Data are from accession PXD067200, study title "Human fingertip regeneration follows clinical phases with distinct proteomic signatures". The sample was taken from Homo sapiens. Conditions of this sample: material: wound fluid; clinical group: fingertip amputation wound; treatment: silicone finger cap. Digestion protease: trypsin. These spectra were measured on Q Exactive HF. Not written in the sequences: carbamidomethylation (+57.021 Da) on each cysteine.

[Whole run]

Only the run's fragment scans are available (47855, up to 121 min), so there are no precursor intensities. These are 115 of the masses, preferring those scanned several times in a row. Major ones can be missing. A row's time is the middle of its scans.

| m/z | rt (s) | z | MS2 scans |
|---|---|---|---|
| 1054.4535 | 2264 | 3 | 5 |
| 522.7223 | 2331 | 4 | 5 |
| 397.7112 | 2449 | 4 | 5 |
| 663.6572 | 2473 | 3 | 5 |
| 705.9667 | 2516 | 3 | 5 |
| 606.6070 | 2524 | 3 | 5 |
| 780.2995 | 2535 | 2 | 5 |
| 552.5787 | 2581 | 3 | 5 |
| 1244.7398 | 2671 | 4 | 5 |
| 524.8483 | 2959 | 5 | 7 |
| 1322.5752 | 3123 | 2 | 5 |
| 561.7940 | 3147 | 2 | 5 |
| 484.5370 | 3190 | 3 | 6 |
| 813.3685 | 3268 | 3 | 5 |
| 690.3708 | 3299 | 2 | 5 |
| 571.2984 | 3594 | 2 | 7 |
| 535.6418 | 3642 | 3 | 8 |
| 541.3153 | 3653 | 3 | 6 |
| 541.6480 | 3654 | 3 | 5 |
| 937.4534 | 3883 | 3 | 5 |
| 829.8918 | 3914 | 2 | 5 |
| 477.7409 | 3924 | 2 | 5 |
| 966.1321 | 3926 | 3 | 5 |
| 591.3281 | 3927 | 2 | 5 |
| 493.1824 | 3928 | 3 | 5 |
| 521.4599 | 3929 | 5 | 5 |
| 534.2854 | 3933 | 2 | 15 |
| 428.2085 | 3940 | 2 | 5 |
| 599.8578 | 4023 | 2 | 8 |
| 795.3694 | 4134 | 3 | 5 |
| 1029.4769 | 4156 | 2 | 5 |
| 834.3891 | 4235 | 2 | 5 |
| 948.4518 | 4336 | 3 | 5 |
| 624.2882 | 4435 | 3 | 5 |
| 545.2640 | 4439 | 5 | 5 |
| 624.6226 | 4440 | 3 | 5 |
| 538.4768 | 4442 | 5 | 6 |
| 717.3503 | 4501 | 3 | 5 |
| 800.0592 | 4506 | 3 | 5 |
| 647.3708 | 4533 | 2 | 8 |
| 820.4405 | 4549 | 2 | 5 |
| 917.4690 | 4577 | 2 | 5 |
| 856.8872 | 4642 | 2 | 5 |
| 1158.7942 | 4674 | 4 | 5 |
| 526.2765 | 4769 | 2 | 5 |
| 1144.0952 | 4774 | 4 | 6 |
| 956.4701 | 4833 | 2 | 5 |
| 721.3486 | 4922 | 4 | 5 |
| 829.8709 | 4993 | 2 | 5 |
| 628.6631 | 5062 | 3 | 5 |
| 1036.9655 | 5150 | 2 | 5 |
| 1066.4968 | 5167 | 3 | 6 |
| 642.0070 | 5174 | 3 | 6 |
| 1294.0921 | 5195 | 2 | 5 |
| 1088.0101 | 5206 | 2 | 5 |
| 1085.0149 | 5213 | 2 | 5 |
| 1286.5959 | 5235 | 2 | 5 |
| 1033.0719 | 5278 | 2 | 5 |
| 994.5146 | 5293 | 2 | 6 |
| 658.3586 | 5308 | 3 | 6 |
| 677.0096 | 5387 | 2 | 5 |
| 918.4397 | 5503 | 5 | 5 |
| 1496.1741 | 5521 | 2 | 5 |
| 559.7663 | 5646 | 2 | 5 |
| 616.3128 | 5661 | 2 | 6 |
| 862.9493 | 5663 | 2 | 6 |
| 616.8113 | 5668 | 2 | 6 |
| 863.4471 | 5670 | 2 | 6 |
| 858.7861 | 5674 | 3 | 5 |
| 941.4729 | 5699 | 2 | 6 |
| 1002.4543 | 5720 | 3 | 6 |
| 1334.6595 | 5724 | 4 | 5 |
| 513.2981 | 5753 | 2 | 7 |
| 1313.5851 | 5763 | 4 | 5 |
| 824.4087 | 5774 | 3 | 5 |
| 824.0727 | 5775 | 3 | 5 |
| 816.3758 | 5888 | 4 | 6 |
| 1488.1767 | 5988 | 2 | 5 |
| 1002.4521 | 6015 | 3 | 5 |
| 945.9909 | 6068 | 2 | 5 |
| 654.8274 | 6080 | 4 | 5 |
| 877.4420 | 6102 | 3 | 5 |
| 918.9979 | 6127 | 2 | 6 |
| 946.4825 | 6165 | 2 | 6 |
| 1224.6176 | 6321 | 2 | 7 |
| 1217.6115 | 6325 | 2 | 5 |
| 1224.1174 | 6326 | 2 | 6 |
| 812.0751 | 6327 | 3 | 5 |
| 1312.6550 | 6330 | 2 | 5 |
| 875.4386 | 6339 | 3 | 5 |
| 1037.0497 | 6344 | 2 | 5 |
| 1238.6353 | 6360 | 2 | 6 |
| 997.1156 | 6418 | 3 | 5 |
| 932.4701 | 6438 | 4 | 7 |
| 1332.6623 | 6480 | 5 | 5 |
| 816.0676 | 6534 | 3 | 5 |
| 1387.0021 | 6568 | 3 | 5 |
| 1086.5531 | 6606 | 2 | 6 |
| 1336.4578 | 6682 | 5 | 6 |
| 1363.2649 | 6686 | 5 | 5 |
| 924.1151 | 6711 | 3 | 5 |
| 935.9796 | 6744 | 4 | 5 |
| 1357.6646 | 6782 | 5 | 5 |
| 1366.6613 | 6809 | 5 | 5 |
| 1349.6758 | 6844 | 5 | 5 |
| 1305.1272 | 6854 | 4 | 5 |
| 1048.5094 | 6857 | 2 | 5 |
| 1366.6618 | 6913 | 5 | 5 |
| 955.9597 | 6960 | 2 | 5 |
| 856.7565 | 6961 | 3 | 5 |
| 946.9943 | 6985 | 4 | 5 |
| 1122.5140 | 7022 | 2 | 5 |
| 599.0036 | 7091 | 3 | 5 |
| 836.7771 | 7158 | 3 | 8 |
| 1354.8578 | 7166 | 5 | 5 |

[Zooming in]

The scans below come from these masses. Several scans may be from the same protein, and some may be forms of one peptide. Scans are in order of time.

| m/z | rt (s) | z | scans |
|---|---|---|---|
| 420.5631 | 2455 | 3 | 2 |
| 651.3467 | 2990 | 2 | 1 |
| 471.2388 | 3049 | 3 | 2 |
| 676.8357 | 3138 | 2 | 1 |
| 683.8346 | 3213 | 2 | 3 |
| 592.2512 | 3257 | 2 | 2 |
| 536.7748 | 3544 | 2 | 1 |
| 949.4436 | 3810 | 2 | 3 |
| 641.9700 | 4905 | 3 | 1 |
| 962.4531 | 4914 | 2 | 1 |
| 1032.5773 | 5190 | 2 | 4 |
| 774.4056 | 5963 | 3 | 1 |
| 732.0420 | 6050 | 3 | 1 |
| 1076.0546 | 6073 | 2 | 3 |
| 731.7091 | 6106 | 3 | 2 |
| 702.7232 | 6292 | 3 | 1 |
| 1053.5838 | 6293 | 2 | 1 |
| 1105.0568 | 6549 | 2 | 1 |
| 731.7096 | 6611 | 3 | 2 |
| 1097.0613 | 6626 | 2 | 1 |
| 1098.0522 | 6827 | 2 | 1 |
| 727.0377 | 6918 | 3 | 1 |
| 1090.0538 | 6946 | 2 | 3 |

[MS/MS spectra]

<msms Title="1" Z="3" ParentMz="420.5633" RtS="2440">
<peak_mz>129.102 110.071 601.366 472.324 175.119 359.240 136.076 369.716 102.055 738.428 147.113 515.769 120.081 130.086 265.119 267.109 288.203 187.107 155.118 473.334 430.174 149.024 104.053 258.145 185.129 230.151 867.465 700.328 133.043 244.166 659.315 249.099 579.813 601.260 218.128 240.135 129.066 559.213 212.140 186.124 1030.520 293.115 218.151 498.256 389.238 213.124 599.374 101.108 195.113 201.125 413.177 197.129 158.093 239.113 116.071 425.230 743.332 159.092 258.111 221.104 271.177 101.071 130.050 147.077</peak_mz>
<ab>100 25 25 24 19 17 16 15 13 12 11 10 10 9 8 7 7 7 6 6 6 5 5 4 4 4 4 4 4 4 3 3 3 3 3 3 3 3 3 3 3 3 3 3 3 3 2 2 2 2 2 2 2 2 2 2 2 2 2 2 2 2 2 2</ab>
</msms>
Annotated peaks: 175.119 -> y1 +R; 288.203 -> y2 +L; 359.240 -> y3 +A; 472.324 -> y4 +L; 601.366 -> y5 +E; 738.428 -> y6 +H; 369.716 -> y6^2; 867.465 -> y7 +E; 515.769 -> y8^2 +Y; 579.813 -> y9^2 +K; 230.151 -> b2 +TK; 659.315 -> b5 +YEH; 158.093 -> y1-17; 271.177 -> y2-17; 425.230 -> y7-18^2; 212.140 -> b2-18; 213.124 -> b2-17; 185.129 -> LA internal; 239.113 -> EH-28 internal; 249.099 -> EH-18 internal; 265.119 -> YE-28 internal; 267.109 -> EH internal; 293.115 -> YE internal; 430.174 -> YEH internal; 559.213 -> YEHE internal; 101.108 -> imm K; 102.055 -> imm E; 110.071 -> imm H; 136.076 -> imm Y
Call: TKYEHELALR
Est. probability: 99%
Protein: Keratin, type I cytoskeletal 16 (KRT16, P08779) (or a close relative)

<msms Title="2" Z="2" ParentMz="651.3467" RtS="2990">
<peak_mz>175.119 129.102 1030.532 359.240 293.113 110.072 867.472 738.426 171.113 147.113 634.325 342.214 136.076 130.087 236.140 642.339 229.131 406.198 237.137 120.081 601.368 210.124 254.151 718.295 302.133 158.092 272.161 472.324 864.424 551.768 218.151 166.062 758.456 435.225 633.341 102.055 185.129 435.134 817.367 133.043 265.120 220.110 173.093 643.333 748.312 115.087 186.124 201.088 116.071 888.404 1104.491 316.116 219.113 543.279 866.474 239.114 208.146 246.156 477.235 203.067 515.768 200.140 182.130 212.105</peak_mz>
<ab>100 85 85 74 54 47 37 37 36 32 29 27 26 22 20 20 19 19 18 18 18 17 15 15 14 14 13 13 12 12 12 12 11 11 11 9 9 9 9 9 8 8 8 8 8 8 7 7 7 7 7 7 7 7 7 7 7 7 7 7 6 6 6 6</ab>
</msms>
Against scan 1, this peptide measures about 42.01 Da heavier. Recurring here: scan 1's y1, y3, y4, y5, y6, y7 and y8^2. Moved by the same mass: that scan's b2 to 272.161.
Annotated peaks: 175.119 -> y1 +R; 359.240 -> y3 +AL; 472.324 -> y4 +L; 601.368 -> y5 +E; 738.426 -> y6 +H; 867.472 -> y7 +E; 1030.532 -> y8 +Y; 515.768 -> y8^2; 272.161 -> b2 +TK[Acetyl]; 435.225 -> b3 +Y; 158.092 -> y1-17; 342.214 -> y3-17; 254.151 -> b2-18; 642.339 -> parent-18^2; 185.129 -> LA internal; 265.120 -> YE-28 internal; 293.113 -> YE internal; 102.055 -> imm E; 110.072 -> imm H; 136.076 -> imm Y
Call: TK[Acetyl]YEHELALR
Est. probability: 50%
Close rivals: [Acetyl]-TKYEHELALR (prob. 40%)
Positional isomers that this scan does not fully resolve.
Protein: Keratin, type I cytoskeletal 16 (KRT16, P08779) (or a close relative)

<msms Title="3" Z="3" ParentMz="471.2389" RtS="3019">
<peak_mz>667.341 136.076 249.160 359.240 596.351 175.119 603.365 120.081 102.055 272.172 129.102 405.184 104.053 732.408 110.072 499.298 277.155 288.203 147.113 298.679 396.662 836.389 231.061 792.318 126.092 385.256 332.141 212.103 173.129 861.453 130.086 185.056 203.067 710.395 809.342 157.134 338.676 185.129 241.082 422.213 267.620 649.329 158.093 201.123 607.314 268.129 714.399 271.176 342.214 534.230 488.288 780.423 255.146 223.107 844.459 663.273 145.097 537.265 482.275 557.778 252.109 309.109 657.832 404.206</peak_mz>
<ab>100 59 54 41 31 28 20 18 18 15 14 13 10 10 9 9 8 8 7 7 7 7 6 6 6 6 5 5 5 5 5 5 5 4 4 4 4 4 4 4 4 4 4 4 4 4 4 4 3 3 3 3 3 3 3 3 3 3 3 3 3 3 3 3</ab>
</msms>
Annotated peaks: 175.119 -> y1 +R; 288.203 -> y2 +L; 359.240 -> y3 +A; 603.365 -> y5 +ML; 732.408 -> y6 +E; 861.453 -> y7 +E; 422.213 -> b3 +[Acetyl]-KNH; 809.342 -> b6 +EEE; 158.093 -> y1-17; 271.176 -> y2-17; 342.214 -> y3-17; 714.399 -> y6-18; 268.129 -> b2-17; 404.206 -> b3-18; 405.184 -> b3-17; 534.230 -> b4-17; 267.620 -> b4-17^2; 663.273 -> b5-17; 332.141 -> b5-17^2; 792.318 -> b6-17; 396.662 -> b6-17^2; 102.055 -> imm E; 104.053 -> imm M; 110.072 -> imm H
Call: [Acetyl]-KNHEEEMLALR
Est. probability: 40%
Close rivals: K[Acetyl]NHEEEMLALR (prob. 20%)
Positional isomers that this scan does not fully resolve.
Protein: Keratin, type I cytoskeletal 16 (KRT16, P08779) (or a close relative), if the peptide is right

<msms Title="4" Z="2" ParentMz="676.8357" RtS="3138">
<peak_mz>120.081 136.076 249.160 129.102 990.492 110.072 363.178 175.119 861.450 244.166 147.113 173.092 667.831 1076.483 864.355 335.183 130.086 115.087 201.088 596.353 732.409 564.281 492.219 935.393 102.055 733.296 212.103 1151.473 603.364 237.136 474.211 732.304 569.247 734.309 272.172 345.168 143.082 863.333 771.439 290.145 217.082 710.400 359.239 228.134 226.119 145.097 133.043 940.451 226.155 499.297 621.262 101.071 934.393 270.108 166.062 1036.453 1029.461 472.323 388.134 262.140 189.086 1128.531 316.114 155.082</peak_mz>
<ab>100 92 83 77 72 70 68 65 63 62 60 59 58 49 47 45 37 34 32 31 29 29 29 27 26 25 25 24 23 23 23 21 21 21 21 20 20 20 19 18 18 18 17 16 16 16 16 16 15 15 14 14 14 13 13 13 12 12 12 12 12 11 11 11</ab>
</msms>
Annotated peaks: 175.119 -> y1 +R; 359.239 -> y3 +AL; 472.323 -> y4 +L; 603.364 -> y5 +M; 732.409 -> y6 +E; 861.450 -> y7 +E; 990.492 -> y8 +E; 564.281 -> y9^2 +H; 226.119 -> b2 +KN[Ammonia-loss]; 363.178 -> b3 +H; 492.219 -> b4 +E; 621.262 -> b5 +E; 345.168 -> b3-18; 474.211 -> b4-18; 732.304 -> b6-18; 863.333 -> b7-18; 335.183 -> a3; 667.831 -> parent-18^2; 388.134 -> EEE internal; 102.055 -> imm E; 110.072 -> imm H
Call: KN[Ammonia-loss]HEEEMLALR
Est. probability: 75%
Protein: Keratin, type I cytoskeletal 16 (KRT16, P08779) (or a close relative), if the peptide is right

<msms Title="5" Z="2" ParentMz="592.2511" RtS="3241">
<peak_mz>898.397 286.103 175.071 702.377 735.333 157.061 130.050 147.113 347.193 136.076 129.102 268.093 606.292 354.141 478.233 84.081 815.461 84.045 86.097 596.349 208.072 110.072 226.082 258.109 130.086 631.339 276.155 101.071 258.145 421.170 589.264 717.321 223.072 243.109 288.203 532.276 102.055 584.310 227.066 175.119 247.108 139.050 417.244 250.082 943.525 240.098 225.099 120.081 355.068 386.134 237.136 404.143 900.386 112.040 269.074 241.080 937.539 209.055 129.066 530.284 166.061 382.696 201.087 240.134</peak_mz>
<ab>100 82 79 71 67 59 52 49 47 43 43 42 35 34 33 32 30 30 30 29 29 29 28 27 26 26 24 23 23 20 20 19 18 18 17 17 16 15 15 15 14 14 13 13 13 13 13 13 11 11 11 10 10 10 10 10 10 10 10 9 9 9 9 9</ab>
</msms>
Annotated peaks: 147.113 -> y1 +K; 276.155 -> y2 +E; 347.193 -> y3 +A; 478.233 -> y4 +M; 606.292 -> y5 +Q; 735.333 -> y6 +E; 898.397 -> y7 +Y; 286.103 -> b2 +[Acetyl]-DQ; 129.102 -> y1-18; 130.086 -> y1-17; 258.145 -> y2-18; 589.264 -> y5-17; 717.321 -> y6-18; 268.093 -> b2-18; 269.074 -> b2-17; 130.050 -> a1; 258.109 -> a2; 421.170 -> a3; 201.087 -> AE internal; 84.045 -> imm E-18; 84.081 -> imm K-17; 101.071 -> imm Q; 102.055 -> imm E; 136.076 -> imm Y
Call: [Acetyl]-DQYEQMAEK
Est. probability: 80%
Protein: Keratin, type I cytoskeletal 16 (KRT16, P08779) (or a close relative), if the peptide is right

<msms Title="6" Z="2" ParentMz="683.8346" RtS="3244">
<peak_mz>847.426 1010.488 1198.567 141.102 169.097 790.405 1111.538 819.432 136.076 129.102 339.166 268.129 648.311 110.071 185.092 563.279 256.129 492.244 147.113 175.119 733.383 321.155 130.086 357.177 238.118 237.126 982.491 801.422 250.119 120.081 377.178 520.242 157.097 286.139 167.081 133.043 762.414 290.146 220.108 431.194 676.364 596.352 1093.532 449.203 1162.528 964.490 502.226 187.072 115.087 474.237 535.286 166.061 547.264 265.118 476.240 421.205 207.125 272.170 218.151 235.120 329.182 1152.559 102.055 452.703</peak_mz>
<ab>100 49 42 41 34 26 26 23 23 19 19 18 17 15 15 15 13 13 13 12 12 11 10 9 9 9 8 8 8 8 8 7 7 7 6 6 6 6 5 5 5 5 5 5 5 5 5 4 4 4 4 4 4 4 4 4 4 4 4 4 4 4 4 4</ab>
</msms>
Annotated peaks: 175.119 -> y1 +R; 290.146 -> y2 +S[Formyl]; 377.178 -> y3 +S; 563.279 -> y5 +SV; 676.364 -> y6 +L; 733.383 -> y7 +G; 790.405 -> y8 +G; 847.426 -> y9 +G; 1010.488 -> y10 +Y; 1111.538 -> y11 +T; 1198.567 -> y12 +S; 648.311 -> y13^2 +P; 169.097 -> b2 +AP; 256.129 -> b3 +S; 357.177 -> b4 +T; 520.242 -> b5 +Y; 1093.532 -> y11-18; 547.264 -> y11-18^2; 238.118 -> b3-18; 339.166 -> b4-18; 502.226 -> b5-18; 141.102 -> a2; 329.182 -> a4; 492.244 -> a5; 157.097 -> PS-28 internal; 167.081 -> PS-18 internal; 185.092 -> PS internal; 265.118 -> TY internal; 268.129 -> PST-18 internal; 286.139 -> PST internal; 449.203 -> PSTY internal; 136.076 -> imm Y
Call: APSTYGGGLSVSS[Formyl]R
Est. probability: 85%
Close rivals: APSTYGGGLSVS[Formyl]SR (prob. 5%)
Positional isomers that this scan does not fully resolve.
Protein: Keratin, type I cytoskeletal 16 (KRT16, P08779) (or a close relative)

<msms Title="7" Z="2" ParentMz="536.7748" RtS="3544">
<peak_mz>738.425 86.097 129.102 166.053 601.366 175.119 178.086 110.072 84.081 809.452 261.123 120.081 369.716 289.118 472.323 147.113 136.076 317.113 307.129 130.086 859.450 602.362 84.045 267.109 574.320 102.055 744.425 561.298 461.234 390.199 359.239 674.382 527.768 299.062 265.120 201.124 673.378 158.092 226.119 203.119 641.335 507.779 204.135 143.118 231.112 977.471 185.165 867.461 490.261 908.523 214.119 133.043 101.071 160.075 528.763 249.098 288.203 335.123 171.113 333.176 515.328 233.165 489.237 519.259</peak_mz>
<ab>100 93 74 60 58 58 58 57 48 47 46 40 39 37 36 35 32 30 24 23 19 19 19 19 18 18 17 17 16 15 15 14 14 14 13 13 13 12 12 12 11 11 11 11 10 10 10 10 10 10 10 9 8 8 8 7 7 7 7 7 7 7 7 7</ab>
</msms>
Compared with scan 1, the neutral mass is about 187.13 Da lighter. Recurring here: scan 1's y1, y2, y3, y4, y5, y6, y6^2 and y7.
Annotated peaks: 175.119 -> y1 +R; 288.203 -> y2 +L; 359.239 -> y3 +A; 472.323 -> y4 +L; 601.366 -> y5 +E; 738.425 -> y6 +H; 369.716 -> y6^2; 867.461 -> y7 +E; 335.123 -> b2 +[Acetyl]-YE; 158.092 -> y1-17; 317.113 -> b2-18; 178.086 -> a1; 307.129 -> a2; 527.768 -> parent-18^2; 249.098 -> EH-18 internal; 267.109 -> EH internal; 84.045 -> imm E-18; 86.097 -> imm L/I; 102.055 -> imm E; 110.072 -> imm H; 136.076 -> imm Y
Call: [Acetyl]-YEHELALR
Est. probability: 85%
Protein: Keratin, type I cytoskeletal 16 (KRT16, P08779) (or a close relative)

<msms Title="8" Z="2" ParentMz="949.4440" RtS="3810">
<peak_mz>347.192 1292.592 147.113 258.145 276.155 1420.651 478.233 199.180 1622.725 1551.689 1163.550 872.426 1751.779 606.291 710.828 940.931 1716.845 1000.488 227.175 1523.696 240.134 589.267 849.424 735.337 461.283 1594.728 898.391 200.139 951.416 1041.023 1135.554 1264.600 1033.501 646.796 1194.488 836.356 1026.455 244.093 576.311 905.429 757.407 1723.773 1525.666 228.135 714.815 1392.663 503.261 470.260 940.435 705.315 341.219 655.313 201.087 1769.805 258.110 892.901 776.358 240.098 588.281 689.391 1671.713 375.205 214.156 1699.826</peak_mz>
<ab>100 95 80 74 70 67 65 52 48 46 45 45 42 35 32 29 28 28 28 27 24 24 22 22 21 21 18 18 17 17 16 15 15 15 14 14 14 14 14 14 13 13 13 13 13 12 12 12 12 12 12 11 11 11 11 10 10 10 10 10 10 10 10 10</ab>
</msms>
Annotated peaks: 147.113 -> y1 +K; 276.155 -> y2 +E; 347.192 -> y3 +A; 478.233 -> y4 +M; 606.291 -> y5 +Q; 735.337 -> y6 +E; 898.391 -> y7 +Y; 1026.455 -> y8 +Q; 714.815 -> y11^2 +MRD; 1671.713 -> y13 +NE; 836.356 -> y13^2; 892.901 -> y14^2 +L; 227.175 -> b2 +IL; 341.219 -> b3 +N; 470.260 -> b4 +E; 757.407 -> b6 +MR; 872.426 -> b7 +D; 1000.488 -> b8 +Q; 1163.550 -> b9 +Y; 1292.592 -> b10 +E; 646.796 -> b10^2; 1420.651 -> b11 +Q; 710.828 -> b11^2; 1551.689 -> b12 +M; 1622.725 -> b13 +A; 1751.779 -> b14 +E; 258.145 -> y2-18; 588.281 -> y5-18; 589.267 -> y5-17; 199.180 -> a2; 1135.554 -> a9; 1264.600 -> a10; 1392.663 -> a11; 1523.696 -> a12; 1594.728 -> a13; 1723.773 -> a14; 940.435 -> parent-18^2; 940.931 -> parent-17^2; 200.139 -> LN-28 internal; 201.087 -> AE internal; 228.135 -> LN internal; 240.098 -> EQ-18 internal; 244.093 -> NE internal; 258.110 -> EQ internal
Call: ILNEMRDQYEQMAEK
Est. probability: 99%
Protein: Keratin, type I cytoskeletal 16 (KRT16, P08779) (or a close relative)

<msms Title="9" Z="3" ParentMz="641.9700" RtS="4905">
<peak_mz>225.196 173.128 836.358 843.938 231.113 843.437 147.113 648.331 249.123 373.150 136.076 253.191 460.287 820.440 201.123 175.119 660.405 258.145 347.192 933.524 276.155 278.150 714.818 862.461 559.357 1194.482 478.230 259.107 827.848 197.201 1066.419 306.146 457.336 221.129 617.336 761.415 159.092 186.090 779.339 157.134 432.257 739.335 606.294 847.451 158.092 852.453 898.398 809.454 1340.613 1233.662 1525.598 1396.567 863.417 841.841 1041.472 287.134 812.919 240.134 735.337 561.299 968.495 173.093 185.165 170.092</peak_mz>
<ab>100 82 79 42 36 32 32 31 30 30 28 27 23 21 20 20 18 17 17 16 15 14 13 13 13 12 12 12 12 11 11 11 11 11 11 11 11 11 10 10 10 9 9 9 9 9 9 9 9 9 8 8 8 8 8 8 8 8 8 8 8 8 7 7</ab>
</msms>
Relative to scan 8, this peptide measures about 26.01 Da heavier. Shared peaks include scan 8's y2, y3, y4, y5, y6, y7, y11^2 and y13^2. Shifted by that mass: that scan's b2 to 253.191.
Annotated peaks: 147.113 -> y1 +K; 276.155 -> y2 +E; 347.192 -> y3 +A; 478.230 -> y4 +M; 606.294 -> y5 +Q; 735.337 -> y6 +E; 898.398 -> y7 +Y; 714.818 -> y11^2; 779.339 -> y12^2 +E; 836.358 -> y13^2 +N; 253.191 -> b2 +[Delta:H(2)C(2)]-IL; 258.145 -> y2-18; 827.848 -> y13-17^2; 225.196 -> a2; 136.076 -> imm Y
Call: [Delta:H(2)C(2)]-ILNEMRDQYEQMAEK
Est. probability: 80%
Protein: Keratin, type I cytoskeletal 16 (KRT16, P08779) (or a close relative), if the peptide is right

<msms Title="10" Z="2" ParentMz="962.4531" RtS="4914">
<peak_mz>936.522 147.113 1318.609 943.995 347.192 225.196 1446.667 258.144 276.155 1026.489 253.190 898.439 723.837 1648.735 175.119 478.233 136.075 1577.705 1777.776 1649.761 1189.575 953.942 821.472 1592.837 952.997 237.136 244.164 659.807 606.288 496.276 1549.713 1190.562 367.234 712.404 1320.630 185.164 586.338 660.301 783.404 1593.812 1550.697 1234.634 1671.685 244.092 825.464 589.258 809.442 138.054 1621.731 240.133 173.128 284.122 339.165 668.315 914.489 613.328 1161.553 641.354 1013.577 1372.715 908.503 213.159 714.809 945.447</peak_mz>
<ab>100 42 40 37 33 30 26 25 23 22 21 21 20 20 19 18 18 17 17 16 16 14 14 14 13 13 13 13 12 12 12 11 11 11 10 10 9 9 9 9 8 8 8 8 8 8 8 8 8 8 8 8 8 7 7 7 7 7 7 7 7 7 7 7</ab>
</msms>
Relative to scan 8, the neutral mass is about 26.02 Da heavier. The peaks in common include that scan's y1, y2, y3, y4, y5 and y11^2. Shifted by that mass: scan 8's b2 to 253.190, b3 to 367.234, b4 to 496.276, b7 to 898.439, b9 to 1189.575.
Annotated peaks: 147.113 -> y1 +K; 276.155 -> y2 +E; 347.192 -> y3 +A; 478.233 -> y4 +M; 606.288 -> y5 +Q; 714.809 -> y11^2; 253.190 -> b2 +[Delta:H(2)C(2)]-IL; 367.234 -> b3 +N; 496.276 -> b4 +E; 898.439 -> b7 +MRD; 1189.575 -> b9 +QY; 1318.609 -> b10 +E; 659.807 -> b10^2; 1446.667 -> b11 +Q; 723.837 -> b11^2; 1577.705 -> b12 +M; 1648.735 -> b13 +A; 1777.776 -> b14 +E; 258.144 -> y2-18; 589.258 -> y5-17; 225.196 -> a2; 1549.713 -> a12; 953.942 -> parent-17^2; 244.092 -> NE internal; 136.075 -> imm Y
Call: [Delta:H(2)C(2)]-ILNEMRDQYEQMAEK
Est. probability: 85%
Protein: Keratin, type I cytoskeletal 16 (KRT16, P08779) (or a close relative)

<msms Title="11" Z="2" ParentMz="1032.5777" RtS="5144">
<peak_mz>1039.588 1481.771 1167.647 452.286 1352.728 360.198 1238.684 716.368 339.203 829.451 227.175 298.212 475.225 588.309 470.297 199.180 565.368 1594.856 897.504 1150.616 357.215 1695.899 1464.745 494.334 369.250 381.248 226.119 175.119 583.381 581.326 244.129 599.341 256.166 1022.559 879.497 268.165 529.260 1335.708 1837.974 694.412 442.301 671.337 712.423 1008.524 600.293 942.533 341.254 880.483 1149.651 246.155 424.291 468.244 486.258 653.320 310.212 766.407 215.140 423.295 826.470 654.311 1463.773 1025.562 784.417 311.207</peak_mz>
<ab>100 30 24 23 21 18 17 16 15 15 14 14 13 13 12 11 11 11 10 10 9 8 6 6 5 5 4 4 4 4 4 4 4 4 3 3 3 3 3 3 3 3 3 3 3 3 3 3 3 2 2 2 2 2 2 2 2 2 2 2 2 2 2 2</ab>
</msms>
Annotated peaks: 175.119 -> y1 +R; 246.155 -> y2 +A; 360.198 -> y3 +N; 475.225 -> y4 +D; 588.309 -> y5 +I; 716.368 -> y6 +Q; 829.451 -> y7 +L; 942.533 -> y8 +I; 1039.588 -> y9 +P; 1167.647 -> y10 +Q; 1238.684 -> y11 +A; 1352.728 -> y12 +N; 1481.771 -> y13 +E; 1594.856 -> y14 +I; 1695.899 -> y15 +T; 1837.974 -> y17 +AA; 227.175 -> b2 +II; 298.212 -> b3 +A; 369.250 -> b4 +A; 470.297 -> b5 +T; 583.381 -> b6 +I; 712.423 -> b7 +E; 826.470 -> b8 +N; 897.504 -> b9 +A; 1025.562 -> b10 +Q; 1022.559 -> y9-17; 1150.616 -> y10-17; 1335.708 -> y12-17; 1464.745 -> y13-17; 452.286 -> b5-18; 565.368 -> b6-18; 694.412 -> b7-18; 879.497 -> b9-18; 880.483 -> b9-17; 199.180 -> a2; 341.254 -> a4; 442.301 -> a5; 215.140 -> TI internal; 226.119 -> QP internal; 244.129 -> AAT internal; 256.166 -> IAA internal; 339.203 -> QPI internal; 357.215 -> IAAT internal
Call: IIAATIENAQPILQIDNAR
Est. probability: 99%
Protein: Keratin, type I cytoskeletal 16 (KRT16, P08779) (or a close relative)

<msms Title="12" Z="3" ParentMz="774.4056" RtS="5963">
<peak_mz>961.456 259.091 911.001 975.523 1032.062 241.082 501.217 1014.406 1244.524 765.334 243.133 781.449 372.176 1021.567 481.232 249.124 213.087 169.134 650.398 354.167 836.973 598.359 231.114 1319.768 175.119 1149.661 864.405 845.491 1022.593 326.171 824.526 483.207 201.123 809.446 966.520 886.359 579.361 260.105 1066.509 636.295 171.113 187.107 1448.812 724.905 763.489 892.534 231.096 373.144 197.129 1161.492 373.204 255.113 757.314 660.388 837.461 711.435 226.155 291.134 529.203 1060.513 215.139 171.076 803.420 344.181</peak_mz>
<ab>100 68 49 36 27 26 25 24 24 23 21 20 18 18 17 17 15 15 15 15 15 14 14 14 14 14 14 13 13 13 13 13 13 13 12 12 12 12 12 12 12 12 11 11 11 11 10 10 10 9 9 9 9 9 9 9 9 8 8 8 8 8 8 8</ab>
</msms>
Annotated peaks: 579.361 -> y4; 650.398 -> y5 +A; 763.489 -> y6 +L; 892.534 -> y7 +E; 1021.567 -> y8 +E; 1149.661 -> y9 +K; 1319.768 -> y11 +GL; 660.388 -> y11^2; 1448.812 -> y12 +E; 724.905 -> y12^2; 781.449 -> y13^2 +I; 911.001 -> y15^2 +MQ; 975.523 -> y16^2 +E; 1032.062 -> y17^2 +L; 259.091 -> b2 +[Acetyl]-TD; 372.176 -> b3 +L; 501.217 -> b4 +E; 836.973 -> y14-17^2; 966.520 -> y16-18^2; 241.082 -> b2-18; 354.167 -> b3-18; 483.207 -> b4-18; 231.096 -> a2; 344.181 -> a3; 171.113 -> GL internal; 215.139 -> LE-28 internal; 243.133 -> LE internal; 260.105 -> MQ internal
Call: [Acetyl]-TDLEMQIEGLKEELAYLRK
Est. probability: 80%
Protein: Keratin, type I cytoskeletal 16 (KRT16, P08779) (or a close relative), if the peptide is right

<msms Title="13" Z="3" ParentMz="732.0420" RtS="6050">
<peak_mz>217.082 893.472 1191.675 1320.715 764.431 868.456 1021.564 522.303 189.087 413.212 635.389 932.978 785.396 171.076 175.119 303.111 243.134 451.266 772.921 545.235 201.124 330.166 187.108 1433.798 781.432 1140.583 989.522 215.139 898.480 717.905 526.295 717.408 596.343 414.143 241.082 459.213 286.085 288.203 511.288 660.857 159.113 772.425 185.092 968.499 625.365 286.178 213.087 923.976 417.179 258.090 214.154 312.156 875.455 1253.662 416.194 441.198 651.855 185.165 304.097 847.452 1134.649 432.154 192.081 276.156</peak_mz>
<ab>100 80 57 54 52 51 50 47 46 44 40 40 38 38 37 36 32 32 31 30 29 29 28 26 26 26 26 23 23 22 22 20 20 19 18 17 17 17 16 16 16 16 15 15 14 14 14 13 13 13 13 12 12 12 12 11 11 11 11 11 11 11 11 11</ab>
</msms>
Annotated peaks: none
Call: unidentified

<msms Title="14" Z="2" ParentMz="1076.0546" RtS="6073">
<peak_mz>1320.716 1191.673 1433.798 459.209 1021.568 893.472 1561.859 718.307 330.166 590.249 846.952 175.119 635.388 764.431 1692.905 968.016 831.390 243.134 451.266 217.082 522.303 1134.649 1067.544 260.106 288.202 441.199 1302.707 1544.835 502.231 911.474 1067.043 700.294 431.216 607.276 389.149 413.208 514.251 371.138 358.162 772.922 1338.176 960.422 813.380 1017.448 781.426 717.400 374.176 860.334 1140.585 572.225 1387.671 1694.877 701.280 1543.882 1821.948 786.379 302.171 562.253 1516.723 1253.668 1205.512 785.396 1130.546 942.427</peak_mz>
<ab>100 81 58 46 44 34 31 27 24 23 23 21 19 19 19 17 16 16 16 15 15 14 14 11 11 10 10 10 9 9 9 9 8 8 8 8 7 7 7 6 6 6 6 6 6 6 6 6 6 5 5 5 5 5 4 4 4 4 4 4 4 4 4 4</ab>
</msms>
Annotated peaks: 175.119 -> y1 +R; 288.202 -> y2 +L; 451.266 -> y3 +Y; 522.303 -> y4 +A; 635.388 -> y5 +L; 764.431 -> y6 +E; 893.472 -> y7 +E; 1021.568 -> y8 +K; 1134.649 -> y9 +L; 1191.673 -> y10 +G; 1320.716 -> y11 +E; 1433.798 -> y12 +I; 717.400 -> y12^2; 1561.859 -> y13 +Q; 781.426 -> y13^2; 1692.905 -> y14 +M; 846.952 -> y14^2; 1821.948 -> y15 +E; 911.474 -> y15^2; 968.016 -> y16^2 +L; 217.082 -> b2 +TD; 330.166 -> b3 +L; 459.209 -> b4 +E; 590.249 -> b5 +M; 718.307 -> b6 +Q; 831.390 -> b7 +I; 1017.448 -> b9 +EG; 1130.546 -> b10 +L; 1387.671 -> b12 +KE; 1516.723 -> b13 +E; 1302.707 -> y11-18; 1544.835 -> y13-17; 772.922 -> y13-17^2; 441.199 -> b4-18; 700.294 -> b6-18; 701.280 -> b6-17; 813.380 -> b7-18; 942.427 -> b8-18; 302.171 -> a3; 431.216 -> a4; 562.253 -> a5; 1067.043 -> parent-18^2; 1067.544 -> parent-17^2; 243.134 -> LE internal; 260.106 -> MQ internal; 358.162 -> DLE internal; 371.138 -> EMQ-18 internal; 374.176 -> LEM internal; 389.149 -> EMQ internal; 502.231 -> LEMQ internal
Call: TDLEMQIEGLKEELAYLR
Est. probability: 99%
Protein: Keratin, type I cytoskeletal 16 (KRT16, P08779) (or a close relative)

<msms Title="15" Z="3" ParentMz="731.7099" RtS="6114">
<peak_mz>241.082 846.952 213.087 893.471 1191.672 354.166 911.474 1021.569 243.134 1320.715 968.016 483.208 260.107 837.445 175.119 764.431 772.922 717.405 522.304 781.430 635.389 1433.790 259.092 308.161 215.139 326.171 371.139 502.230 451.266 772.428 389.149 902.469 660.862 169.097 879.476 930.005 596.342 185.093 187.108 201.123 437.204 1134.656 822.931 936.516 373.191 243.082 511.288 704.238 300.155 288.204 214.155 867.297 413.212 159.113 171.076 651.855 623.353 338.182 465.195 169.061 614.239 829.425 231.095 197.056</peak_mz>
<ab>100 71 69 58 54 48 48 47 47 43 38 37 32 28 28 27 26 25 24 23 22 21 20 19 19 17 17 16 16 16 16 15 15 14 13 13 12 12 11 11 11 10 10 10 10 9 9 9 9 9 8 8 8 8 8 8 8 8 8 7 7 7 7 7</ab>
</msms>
Annotated peaks: 175.119 -> y1 +R; 288.204 -> y2 +L; 451.266 -> y3 +Y; 522.304 -> y4 +A; 635.389 -> y5 +L; 764.431 -> y6 +E; 893.471 -> y7 +E; 1021.569 -> y8 +K; 511.288 -> y8^2; 1134.656 -> y9 +L; 1191.672 -> y10 +G; 596.342 -> y10^2; 1320.715 -> y11 +E; 660.862 -> y11^2; 1433.790 -> y12 +I; 717.405 -> y12^2; 781.430 -> y13^2 +Q; 846.952 -> y14^2 +M; 911.474 -> y15^2 +E; 968.016 -> y16^2 +L; 259.092 -> b2 +[Acetyl]-TD; 651.855 -> y11-18^2; 772.428 -> y13-18^2; 772.922 -> y13-17^2; 902.469 -> y15-18^2; 241.082 -> b2-18; 354.166 -> b3-18; 483.208 -> b4-18; 231.095 -> a2; 215.139 -> LE-28 internal; 243.134 -> LE internal; 260.107 -> MQ internal; 300.155 -> IEG internal; 371.139 -> EMQ-18 internal; 373.191 -> MQI internal; 389.149 -> EMQ internal; 502.230 -> LEMQ internal
Call: [Acetyl]-TDLEMQIEGLKEELAYLR
Est. probability: 40%
Protein: Keratin, type I cytoskeletal 16 (KRT16, P08779) (or a close relative), if the peptide is right

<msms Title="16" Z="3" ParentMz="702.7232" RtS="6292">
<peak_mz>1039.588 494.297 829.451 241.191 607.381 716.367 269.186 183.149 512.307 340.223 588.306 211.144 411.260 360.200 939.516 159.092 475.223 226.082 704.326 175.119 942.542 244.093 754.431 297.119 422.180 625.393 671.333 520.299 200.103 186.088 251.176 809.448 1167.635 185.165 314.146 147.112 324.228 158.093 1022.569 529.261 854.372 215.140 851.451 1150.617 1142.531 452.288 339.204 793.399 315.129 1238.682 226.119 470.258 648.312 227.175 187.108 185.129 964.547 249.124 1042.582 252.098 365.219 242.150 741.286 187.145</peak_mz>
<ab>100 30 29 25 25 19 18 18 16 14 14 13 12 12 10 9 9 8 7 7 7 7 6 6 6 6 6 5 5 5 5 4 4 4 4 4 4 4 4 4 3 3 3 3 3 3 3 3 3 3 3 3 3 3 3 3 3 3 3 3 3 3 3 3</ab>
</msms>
Relative to scan 11, the neutral mass is about 42.01 Da heavier. Recurring here: scan 11's y4, y5, y6, y7, y8, y9, y10 and y11. Shifted by that mass: that scan's b2 to 269.186, b3 to 340.223, b4 to 411.260, b5 to 512.307, b6 to 625.393.
Annotated peaks: 175.119 -> y1 +R; 360.200 -> y3 +NA; 475.223 -> y4 +D; 588.306 -> y5 +I; 716.367 -> y6 +Q; 829.451 -> y7 +L; 942.542 -> y8 +I; 1039.588 -> y9 +P; 520.299 -> y9^2; 1167.635 -> y10 +Q; 1238.682 -> y11 +A; 269.186 -> b2 +[Acetyl]-II; 340.223 -> b3 +A; 411.260 -> b4 +A; 512.307 -> b5 +T; 625.393 -> b6 +I; 754.431 -> b7 +E; 939.516 -> b9 +NA; 158.093 -> y1-17; 1022.569 -> y9-17; 1150.617 -> y10-17; 251.176 -> b2-18; 494.297 -> b5-18; 607.381 -> b6-18; 851.451 -> b8-17; 241.191 -> a2; 183.149 -> PI-28 internal; 185.129 -> IA internal; 186.088 -> NA internal; 187.145 -> TI-28 internal; 200.103 -> AQ internal; 211.144 -> PI internal; 215.140 -> TI internal; 226.082 -> EN-18 internal; 226.119 -> QP internal; 227.175 -> IL internal; 242.150 -> LQ internal; 244.093 -> EN internal; 297.119 -> ENA-18 internal; 314.146 -> NAQ internal; 315.129 -> ENA internal; 324.228 -> PIL internal; 339.204 -> QPI internal; 452.288 -> QPIL internal; 470.258 -> LQID internal
Call: [Acetyl]-IIAATIENAQPILQIDNAR
Est. probability: 80%
Protein: Keratin, type I cytoskeletal 16 (KRT16, P08779) (or a close relative), if the peptide is right

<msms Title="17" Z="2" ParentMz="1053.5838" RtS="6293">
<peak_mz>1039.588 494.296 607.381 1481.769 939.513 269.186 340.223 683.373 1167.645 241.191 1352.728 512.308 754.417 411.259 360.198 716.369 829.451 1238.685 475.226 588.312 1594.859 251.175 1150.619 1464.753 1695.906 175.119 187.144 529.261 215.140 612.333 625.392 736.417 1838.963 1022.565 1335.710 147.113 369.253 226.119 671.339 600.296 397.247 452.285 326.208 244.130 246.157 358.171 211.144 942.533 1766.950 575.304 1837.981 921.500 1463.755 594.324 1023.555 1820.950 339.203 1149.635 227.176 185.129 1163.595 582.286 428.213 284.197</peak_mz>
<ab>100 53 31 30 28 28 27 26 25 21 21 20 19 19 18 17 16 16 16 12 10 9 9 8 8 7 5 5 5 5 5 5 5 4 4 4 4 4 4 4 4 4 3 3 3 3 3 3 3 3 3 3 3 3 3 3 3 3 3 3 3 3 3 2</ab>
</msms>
Against scan 11, this peptide measures about 42.01 Da heavier. Recurring here: that scan's y9, y10, y11, y12, y13, y14, y15 and y17. Moved by the same mass: scan 11's b2 to 269.186, b3 to 340.223, b4 to 411.259, b5 to 512.308, b6 to 625.392.
Annotated peaks: 175.119 -> y1 +R; 246.157 -> y2 +A; 360.198 -> y3 +N; 475.226 -> y4 +D; 588.312 -> y5 +I; 716.369 -> y6 +Q; 829.451 -> y7 +L; 942.533 -> y8 +I; 1039.588 -> y9 +P; 1167.645 -> y10 +Q; 1238.685 -> y11 +A; 1352.728 -> y12 +N; 1481.769 -> y13 +E; 1594.859 -> y14 +I; 1695.906 -> y15 +T; 1766.950 -> y16 +A; 1837.981 -> y17 +A; 269.186 -> b2 +[Acetyl]-II; 340.223 -> b3 +A; 411.259 -> b4 +A; 512.308 -> b5 +T; 625.392 -> b6 +I; 939.513 -> b9 +ENA; 1022.565 -> y9-17; 1149.635 -> y10-18; 1150.619 -> y10-17; 1335.710 -> y12-17; 1463.755 -> y13-18; 1464.753 -> y13-17; 1820.950 -> y17-17; 251.175 -> b2-18; 494.296 -> b5-18; 607.381 -> b6-18; 736.417 -> b7-18; 921.500 -> b9-18; 241.191 -> a2; 185.129 -> IA internal; 187.144 -> TI-28 internal; 211.144 -> PI internal; 215.140 -> TI internal; 226.119 -> QP internal; 227.176 -> IL internal; 244.130 -> AAT internal; 339.203 -> QPI internal; 428.213 -> IENA internal; 452.285 -> QPIL internal
Call: [Acetyl]-IIAATIENAQPILQIDNAR
Est. probability: 80%
Protein: Keratin, type I cytoskeletal 16 (KRT16, P08779) (or a close relative), if the peptide is right

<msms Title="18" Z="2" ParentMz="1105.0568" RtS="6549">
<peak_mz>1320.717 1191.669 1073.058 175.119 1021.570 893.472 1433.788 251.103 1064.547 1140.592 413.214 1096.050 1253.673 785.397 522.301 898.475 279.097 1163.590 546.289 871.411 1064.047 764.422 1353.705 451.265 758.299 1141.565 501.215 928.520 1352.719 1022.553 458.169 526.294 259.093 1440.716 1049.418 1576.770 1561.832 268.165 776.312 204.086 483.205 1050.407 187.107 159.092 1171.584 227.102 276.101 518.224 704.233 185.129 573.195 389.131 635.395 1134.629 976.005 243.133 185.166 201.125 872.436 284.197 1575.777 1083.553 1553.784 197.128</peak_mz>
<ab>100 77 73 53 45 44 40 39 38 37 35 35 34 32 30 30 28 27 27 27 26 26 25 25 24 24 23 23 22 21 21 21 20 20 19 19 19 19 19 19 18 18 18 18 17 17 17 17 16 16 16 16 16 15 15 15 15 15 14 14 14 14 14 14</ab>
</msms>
Relative to scan 14, this peptide measures about 58.00 Da heavier. The peaks in common include that scan's y5, y6, y7, y8, y10, y11, y12 and y13. Moved by the same mass: scan 14's b6 to 776.312.
Annotated peaks: 175.119 -> y1 +R; 451.265 -> y3 +YL; 522.301 -> y4 +A; 635.395 -> y5 +L; 764.422 -> y6 +E; 893.472 -> y7 +E; 1021.570 -> y8 +K; 1191.669 -> y10 +GL; 1320.717 -> y11 +E; 1433.788 -> y12 +I; 1561.832 -> y13 +Q; 976.005 -> y16^2 +LEM[Oxidation]; 259.093 -> b2 +[Acetyl]-TD; 501.215 -> b4 +LE; 776.312 -> b6 +M[Oxidation]Q; 483.205 -> b4-18; 758.299 -> b6-18; 871.411 -> b15-17^2; 1073.058 -> parent-64^2; 1096.050 -> parent-18^2; 518.224 -> LEM[Oxidation]Q internal
Call: [Acetyl]-TDLEM[Oxidation]QIEGLKEELAYLR
Est. probability: 60%
Protein: Keratin, type I cytoskeletal 16 (KRT16, P08779) (or a close relative), if the peptide is right

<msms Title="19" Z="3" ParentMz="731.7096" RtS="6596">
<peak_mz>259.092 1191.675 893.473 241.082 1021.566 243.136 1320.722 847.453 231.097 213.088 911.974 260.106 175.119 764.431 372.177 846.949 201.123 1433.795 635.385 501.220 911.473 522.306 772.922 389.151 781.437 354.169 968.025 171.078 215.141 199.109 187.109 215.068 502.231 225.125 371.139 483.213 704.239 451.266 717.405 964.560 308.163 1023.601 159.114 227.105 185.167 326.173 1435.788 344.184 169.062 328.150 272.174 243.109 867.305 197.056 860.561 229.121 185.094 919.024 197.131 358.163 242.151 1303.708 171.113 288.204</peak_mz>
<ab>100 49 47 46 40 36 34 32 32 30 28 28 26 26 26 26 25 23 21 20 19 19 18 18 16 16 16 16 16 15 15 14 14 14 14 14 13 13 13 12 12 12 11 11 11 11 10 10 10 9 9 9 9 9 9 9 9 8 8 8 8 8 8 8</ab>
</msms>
Against scan 14, the neutral mass is about 42.01 Da heavier. Shared peaks include scan 14's y10, y11, y12, y12^2, y13^2, y14^2, y15^2 and y16^2. Shifted by that mass: that scan's b2 to 259.092, b3 to 372.177, b4 to 501.220.
Annotated peaks: 175.119 -> y1 +R; 288.204 -> y2 +L; 451.266 -> y3 +Y; 522.306 -> y4 +A; 635.385 -> y5 +L; 764.431 -> y6 +E; 893.473 -> y7 +E; 1021.566 -> y8 +K; 1191.675 -> y10 +GL; 1320.722 -> y11 +E; 1433.795 -> y12 +I; 717.405 -> y12^2; 781.437 -> y13^2 +Q; 846.949 -> y14^2 +M; 911.473 -> y15^2 +E; 968.025 -> y16^2 +L; 259.092 -> b2 +[Acetyl]-TD; 372.177 -> b3 +L; 501.220 -> b4 +E; 1303.708 -> y11-17; 772.922 -> y13-17^2; 241.082 -> b2-18; 354.169 -> b3-18; 483.213 -> b4-18; 231.097 -> a2; 344.184 -> a3; 171.113 -> GL internal; 215.141 -> LE-28 internal; 225.125 -> LE-18 internal; 242.151 -> QI internal; 243.136 -> LE internal; 260.106 -> MQ internal; 358.163 -> DLE internal; 371.139 -> EMQ-18 internal; 389.151 -> EMQ internal; 502.231 -> LEMQ internal; 847.453 -> y14^2 iso1; 911.974 -> y15^2 iso1
Call: [Acetyl]-TDLEMQIEGLKEELAYLR
Est. probability: 85%
Protein: Keratin, type I cytoskeletal 16 (KRT16, P08779) (or a close relative)

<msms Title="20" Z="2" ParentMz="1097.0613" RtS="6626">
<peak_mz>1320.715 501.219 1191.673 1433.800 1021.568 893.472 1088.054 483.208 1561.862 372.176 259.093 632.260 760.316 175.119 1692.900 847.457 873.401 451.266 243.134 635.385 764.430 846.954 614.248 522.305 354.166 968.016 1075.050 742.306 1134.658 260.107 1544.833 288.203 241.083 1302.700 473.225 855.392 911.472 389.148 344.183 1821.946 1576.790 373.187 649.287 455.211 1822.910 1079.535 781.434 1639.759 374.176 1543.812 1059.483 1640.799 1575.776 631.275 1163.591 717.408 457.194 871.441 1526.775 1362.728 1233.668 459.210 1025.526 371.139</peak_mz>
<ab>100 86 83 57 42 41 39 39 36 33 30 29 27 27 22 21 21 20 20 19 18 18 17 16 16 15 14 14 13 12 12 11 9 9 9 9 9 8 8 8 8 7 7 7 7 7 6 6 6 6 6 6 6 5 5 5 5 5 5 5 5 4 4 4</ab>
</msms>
Same neutral mass as scan 19, at another charge. Recurring here: scan 19's y10, y11, y12, y12^2, y13^2, y14^2, y15^2 and y16^2.
Annotated peaks: 175.119 -> y1 +R; 288.203 -> y2 +L; 451.266 -> y3 +Y; 522.305 -> y4 +A; 635.385 -> y5 +L; 764.430 -> y6 +E; 893.472 -> y7 +E; 1021.568 -> y8 +K; 1134.658 -> y9 +L; 1191.673 -> y10 +G; 1320.715 -> y11 +E; 1433.800 -> y12 +I; 717.408 -> y12^2; 1561.862 -> y13 +Q; 781.434 -> y13^2; 1692.900 -> y14 +M; 846.954 -> y14^2; 1821.946 -> y15 +E; 911.472 -> y15^2; 968.016 -> y16^2 +L; 1025.526 -> y17^2 +D; 259.093 -> b2 +[Acetyl]-TD; 372.176 -> b3 +L; 501.219 -> b4 +E; 632.260 -> b5 +M; 760.316 -> b6 +Q; 873.401 -> b7 +I; 1302.700 -> y11-18; 1544.833 -> y13-17; 241.083 -> b2-18; 354.166 -> b3-18; 483.208 -> b4-18; 614.248 -> b5-18; 742.306 -> b6-18; 855.392 -> b7-18; 344.183 -> a3; 473.225 -> a4; 1088.054 -> parent-18^2; 243.134 -> LE internal; 260.107 -> MQ internal; 371.139 -> EMQ-18 internal; 374.176 -> LEM internal; 389.148 -> EMQ internal; 847.457 -> y14^2 iso1
Call: [Acetyl]-TDLEMQIEGLKEELAYLR
Est. probability: 85%
Protein: Keratin, type I cytoskeletal 16 (KRT16, P08779) (or a close relative)

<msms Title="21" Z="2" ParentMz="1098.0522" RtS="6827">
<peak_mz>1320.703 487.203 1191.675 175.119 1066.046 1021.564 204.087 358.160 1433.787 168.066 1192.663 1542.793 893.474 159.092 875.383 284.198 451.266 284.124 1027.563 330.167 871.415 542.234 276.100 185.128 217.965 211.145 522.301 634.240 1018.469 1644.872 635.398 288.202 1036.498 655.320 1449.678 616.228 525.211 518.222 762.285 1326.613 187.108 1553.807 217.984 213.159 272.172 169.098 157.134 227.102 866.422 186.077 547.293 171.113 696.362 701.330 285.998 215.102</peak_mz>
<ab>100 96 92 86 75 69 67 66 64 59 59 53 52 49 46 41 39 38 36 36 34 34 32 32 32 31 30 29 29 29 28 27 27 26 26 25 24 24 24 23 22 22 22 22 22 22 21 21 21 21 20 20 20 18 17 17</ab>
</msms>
Compared with scan 14, the neutral mass is about 44.00 Da heavier. The peaks in common include that scan's y3, y4, y5, y7, y8, y10, y11 and y12. Shifted by that mass: that scan's b5 to 634.240, b6 to 762.285, b7 to 875.383.
Annotated peaks: 175.119 -> y1 +R; 288.202 -> y2 +L; 451.266 -> y3 +Y; 522.301 -> y4 +A; 635.398 -> y5 +L; 893.474 -> y7 +EE; 1021.564 -> y8 +K; 1191.675 -> y10 +GL; 1320.703 -> y11 +E; 1433.787 -> y12 +I; 358.160 -> b3 +[Formyl]-TDL; 487.203 -> b4 +E; 634.240 -> b5 +M[Oxidation]; 762.285 -> b6 +Q; 875.383 -> b7 +I; 616.228 -> b5-18; 330.167 -> a3; 1066.046 -> parent-64^2; 157.134 -> LA-28 internal; 171.113 -> GL internal; 185.128 -> LA internal; 276.100 -> M[Oxidation]Q internal
Call: [Formyl]-TDLEM[Oxidation]QIEGLKEELAYLR
Est. probability: 85%
Protein: Keratin, type I cytoskeletal 16 (KRT16, P08779) (or a close relative)

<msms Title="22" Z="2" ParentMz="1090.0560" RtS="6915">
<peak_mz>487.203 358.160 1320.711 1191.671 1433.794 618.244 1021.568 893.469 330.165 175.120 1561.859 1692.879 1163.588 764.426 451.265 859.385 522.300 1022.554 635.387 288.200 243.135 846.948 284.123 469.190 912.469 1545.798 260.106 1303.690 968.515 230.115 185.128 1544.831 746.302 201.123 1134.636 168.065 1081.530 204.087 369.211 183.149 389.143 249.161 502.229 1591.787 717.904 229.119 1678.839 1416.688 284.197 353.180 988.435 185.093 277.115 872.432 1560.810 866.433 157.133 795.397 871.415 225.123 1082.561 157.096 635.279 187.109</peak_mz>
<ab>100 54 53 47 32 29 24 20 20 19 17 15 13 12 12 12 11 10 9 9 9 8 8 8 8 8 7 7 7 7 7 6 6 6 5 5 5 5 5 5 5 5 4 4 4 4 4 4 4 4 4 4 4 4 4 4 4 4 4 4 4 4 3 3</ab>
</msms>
Relative to scan 21, this peptide measures about 15.99 Da lighter. The peaks in common include that scan's y3, y4, y5, y7, y8, y10, y11 and y12. Moved by the same mass: scan 21's b5 to 618.244, b6 to 746.302, b7 to 859.385.
Annotated peaks: 175.120 -> y1 +R; 288.200 -> y2 +L; 451.265 -> y3 +Y; 522.300 -> y4 +A; 635.387 -> y5 +L; 764.426 -> y6 +E; 893.469 -> y7 +E; 1021.568 -> y8 +K; 1134.636 -> y9 +L; 1191.671 -> y10 +G; 1320.711 -> y11 +E; 1433.794 -> y12 +I; 1561.859 -> y13 +Q; 1692.879 -> y14 +M; 846.948 -> y14^2; 358.160 -> b3 +[Formyl]-TDL; 487.203 -> b4 +E; 618.244 -> b5 +M; 746.302 -> b6 +Q; 859.385 -> b7 +I; 988.435 -> b8 +E; 1303.690 -> y11-17; 1544.831 -> y13-17; 469.190 -> b4-18; 330.165 -> a3; 1081.530 -> parent-17^2; 157.133 -> LA-28 internal; 185.128 -> LA internal; 201.123 -> DL-28 internal; 225.123 -> LE-18 internal; 229.119 -> DL internal; 243.135 -> LE internal; 260.106 -> MQ internal; 502.229 -> LEMQ internal
Call: [Formyl]-TDLEMQIEGLKEELAYLR
Est. probability: 80%
Protein: Keratin, type I cytoskeletal 16 (KRT16, P08779) (or a close relative), if the peptide is right

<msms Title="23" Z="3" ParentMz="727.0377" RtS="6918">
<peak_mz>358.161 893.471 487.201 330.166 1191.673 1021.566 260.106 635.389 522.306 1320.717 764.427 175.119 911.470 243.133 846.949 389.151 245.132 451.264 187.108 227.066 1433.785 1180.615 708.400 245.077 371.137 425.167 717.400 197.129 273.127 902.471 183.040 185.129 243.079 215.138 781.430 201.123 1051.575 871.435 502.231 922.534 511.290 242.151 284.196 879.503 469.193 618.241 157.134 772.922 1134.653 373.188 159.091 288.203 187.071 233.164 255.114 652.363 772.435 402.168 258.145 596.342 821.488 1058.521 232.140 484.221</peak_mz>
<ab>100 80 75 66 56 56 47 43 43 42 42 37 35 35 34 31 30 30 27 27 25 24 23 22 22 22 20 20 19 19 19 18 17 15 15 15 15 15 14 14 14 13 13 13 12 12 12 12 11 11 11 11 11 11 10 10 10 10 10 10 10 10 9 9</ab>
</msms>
Relative to scan 21, this peptide measures about 16.00 Da lighter. The peaks in common include scan 21's y3, y4, y5, y7, y8, y10, y11 and y12. Shifted by that mass: scan 21's b5 to 618.241.
Annotated peaks: 175.119 -> y1 +R; 288.203 -> y2 +L; 451.264 -> y3 +Y; 522.306 -> y4 +A; 635.389 -> y5 +L; 764.427 -> y6 +E; 893.471 -> y7 +E; 1021.566 -> y8 +K; 511.290 -> y8^2; 1134.653 -> y9 +L; 1191.673 -> y10 +G; 596.342 -> y10^2; 1320.717 -> y11 +E; 1433.785 -> y12 +I; 717.400 -> y12^2; 781.430 -> y13^2 +Q; 846.949 -> y14^2 +M; 911.470 -> y15^2 +E; 245.077 -> b2 +[Formyl]-TD; 358.161 -> b3 +L; 487.201 -> b4 +E; 618.241 -> b5 +M; 708.400 -> y12-18^2; 772.435 -> y13-18^2; 772.922 -> y13-17^2; 902.471 -> y15-18^2; 227.066 -> b2-18; 469.193 -> b4-18; 330.166 -> a3; 157.134 -> LA-28 internal; 185.129 -> LA internal; 187.071 -> EG internal; 215.138 -> LE-28 internal; 242.151 -> QI internal; 243.133 -> LE internal; 258.145 -> KE internal; 260.106 -> MQ internal; 371.137 -> EMQ-18 internal; 373.188 -> MQI internal; 389.151 -> EMQ internal; 502.231 -> LEMQ internal
Call: [Formyl]-TDLEMQIEGLKEELAYLR
Est. probability: 75%
Close rivals: T[Formyl]DLEMQIEGLKEELAYLR (prob. 10%)
Positional isomers that this scan does not fully resolve.
Protein: Keratin, type I cytoskeletal 16 (KRT16, P08779) (or a close relative)

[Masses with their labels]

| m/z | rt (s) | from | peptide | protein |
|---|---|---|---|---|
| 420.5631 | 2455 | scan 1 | TKYEHELALR | KRT16 (or a close relative) |
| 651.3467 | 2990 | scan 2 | TK[Acetyl]YEHELALR (site uncertain) | KRT16 (or a close relative) |
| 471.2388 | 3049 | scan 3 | [Acetyl]-KNHEEEMLALR (only a guess) | KRT16 (or a close relative), if the peptide is right |
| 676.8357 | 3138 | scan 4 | KN[Ammonia-loss]HEEEMLALR (uncertain) | KRT16 (or a close relative), if the peptide is right |
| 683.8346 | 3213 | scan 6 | APSTYGGGLSVSS[Formyl]R (site uncertain) | KRT16 (or a close relative) |
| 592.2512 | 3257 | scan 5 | [Acetyl]-DQYEQMAEK (uncertain) | KRT16 (or a close relative), if the peptide is right |
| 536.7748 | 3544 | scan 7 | [Acetyl]-YEHELALR | KRT16 (or a close relative) |
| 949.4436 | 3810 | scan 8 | ILNEMRDQYEQMAEK | KRT16 (or a close relative) |
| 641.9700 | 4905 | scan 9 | [Delta:H(2)C(2)]-ILNEMRDQYEQMAEK (uncertain) | KRT16 (or a close relative), if the peptide is right |
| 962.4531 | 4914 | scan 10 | [Delta:H(2)C(2)]-ILNEMRDQYEQMAEK | KRT16 (or a close relative) |
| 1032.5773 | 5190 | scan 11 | IIAATIENAQPILQIDNAR | KRT16 (or a close relative) |
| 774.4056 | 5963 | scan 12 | [Acetyl]-TDLEMQIEGLKEELAYLRK (uncertain) | KRT16 (or a close relative), if the peptide is right |
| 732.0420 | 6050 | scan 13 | unknown | - |
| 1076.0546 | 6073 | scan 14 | TDLEMQIEGLKEELAYLR | KRT16 (or a close relative) |
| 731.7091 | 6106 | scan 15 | [Acetyl]-TDLEMQIEGLKEELAYLR (only a guess) | KRT16 (or a close relative), if the peptide is right |
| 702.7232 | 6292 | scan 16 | [Acetyl]-IIAATIENAQPILQIDNAR (uncertain) | KRT16 (or a close relative), if the peptide is right |
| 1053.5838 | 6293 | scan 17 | [Acetyl]-IIAATIENAQPILQIDNAR (uncertain) | KRT16 (or a close relative), if the peptide is right |
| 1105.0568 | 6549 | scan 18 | [Acetyl]-TDLEM[Oxidation]QIEGLKEELAYLR (uncertain) | KRT16 (or a close relative), if the peptide is right |
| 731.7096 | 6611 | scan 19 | [Acetyl]-TDLEMQIEGLKEELAYLR | KRT16 (or a close relative) |
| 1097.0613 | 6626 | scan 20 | [Acetyl]-TDLEMQIEGLKEELAYLR | KRT16 (or a close relative) |
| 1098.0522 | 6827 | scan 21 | [Formyl]-TDLEM[Oxidation]QIEGLKEELAYLR | KRT16 (or a close relative) |
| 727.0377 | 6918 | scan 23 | [Formyl]-TDLEMQIEGLKEELAYLR (site uncertain) | KRT16 (or a close relative) |
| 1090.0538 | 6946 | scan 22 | [Formyl]-TDLEMQIEGLKEELAYLR (uncertain) | KRT16 (or a close relative), if the peptide is right |

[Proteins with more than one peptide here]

- Scans 1, 2, 6, 7, 8, 10, 11, 14, 19, 20, 21 and 23: 6 peptides of Keratin, type I cytoskeletal 16 (KRT16, P08779). These scans cover residues 42-55, 178-196, 204-213, 235-252 and 285-299 of its 473 residues. Scans 3, 4, 5, 9, 12, 15, 16, 17, 18 and 22 may belong here too.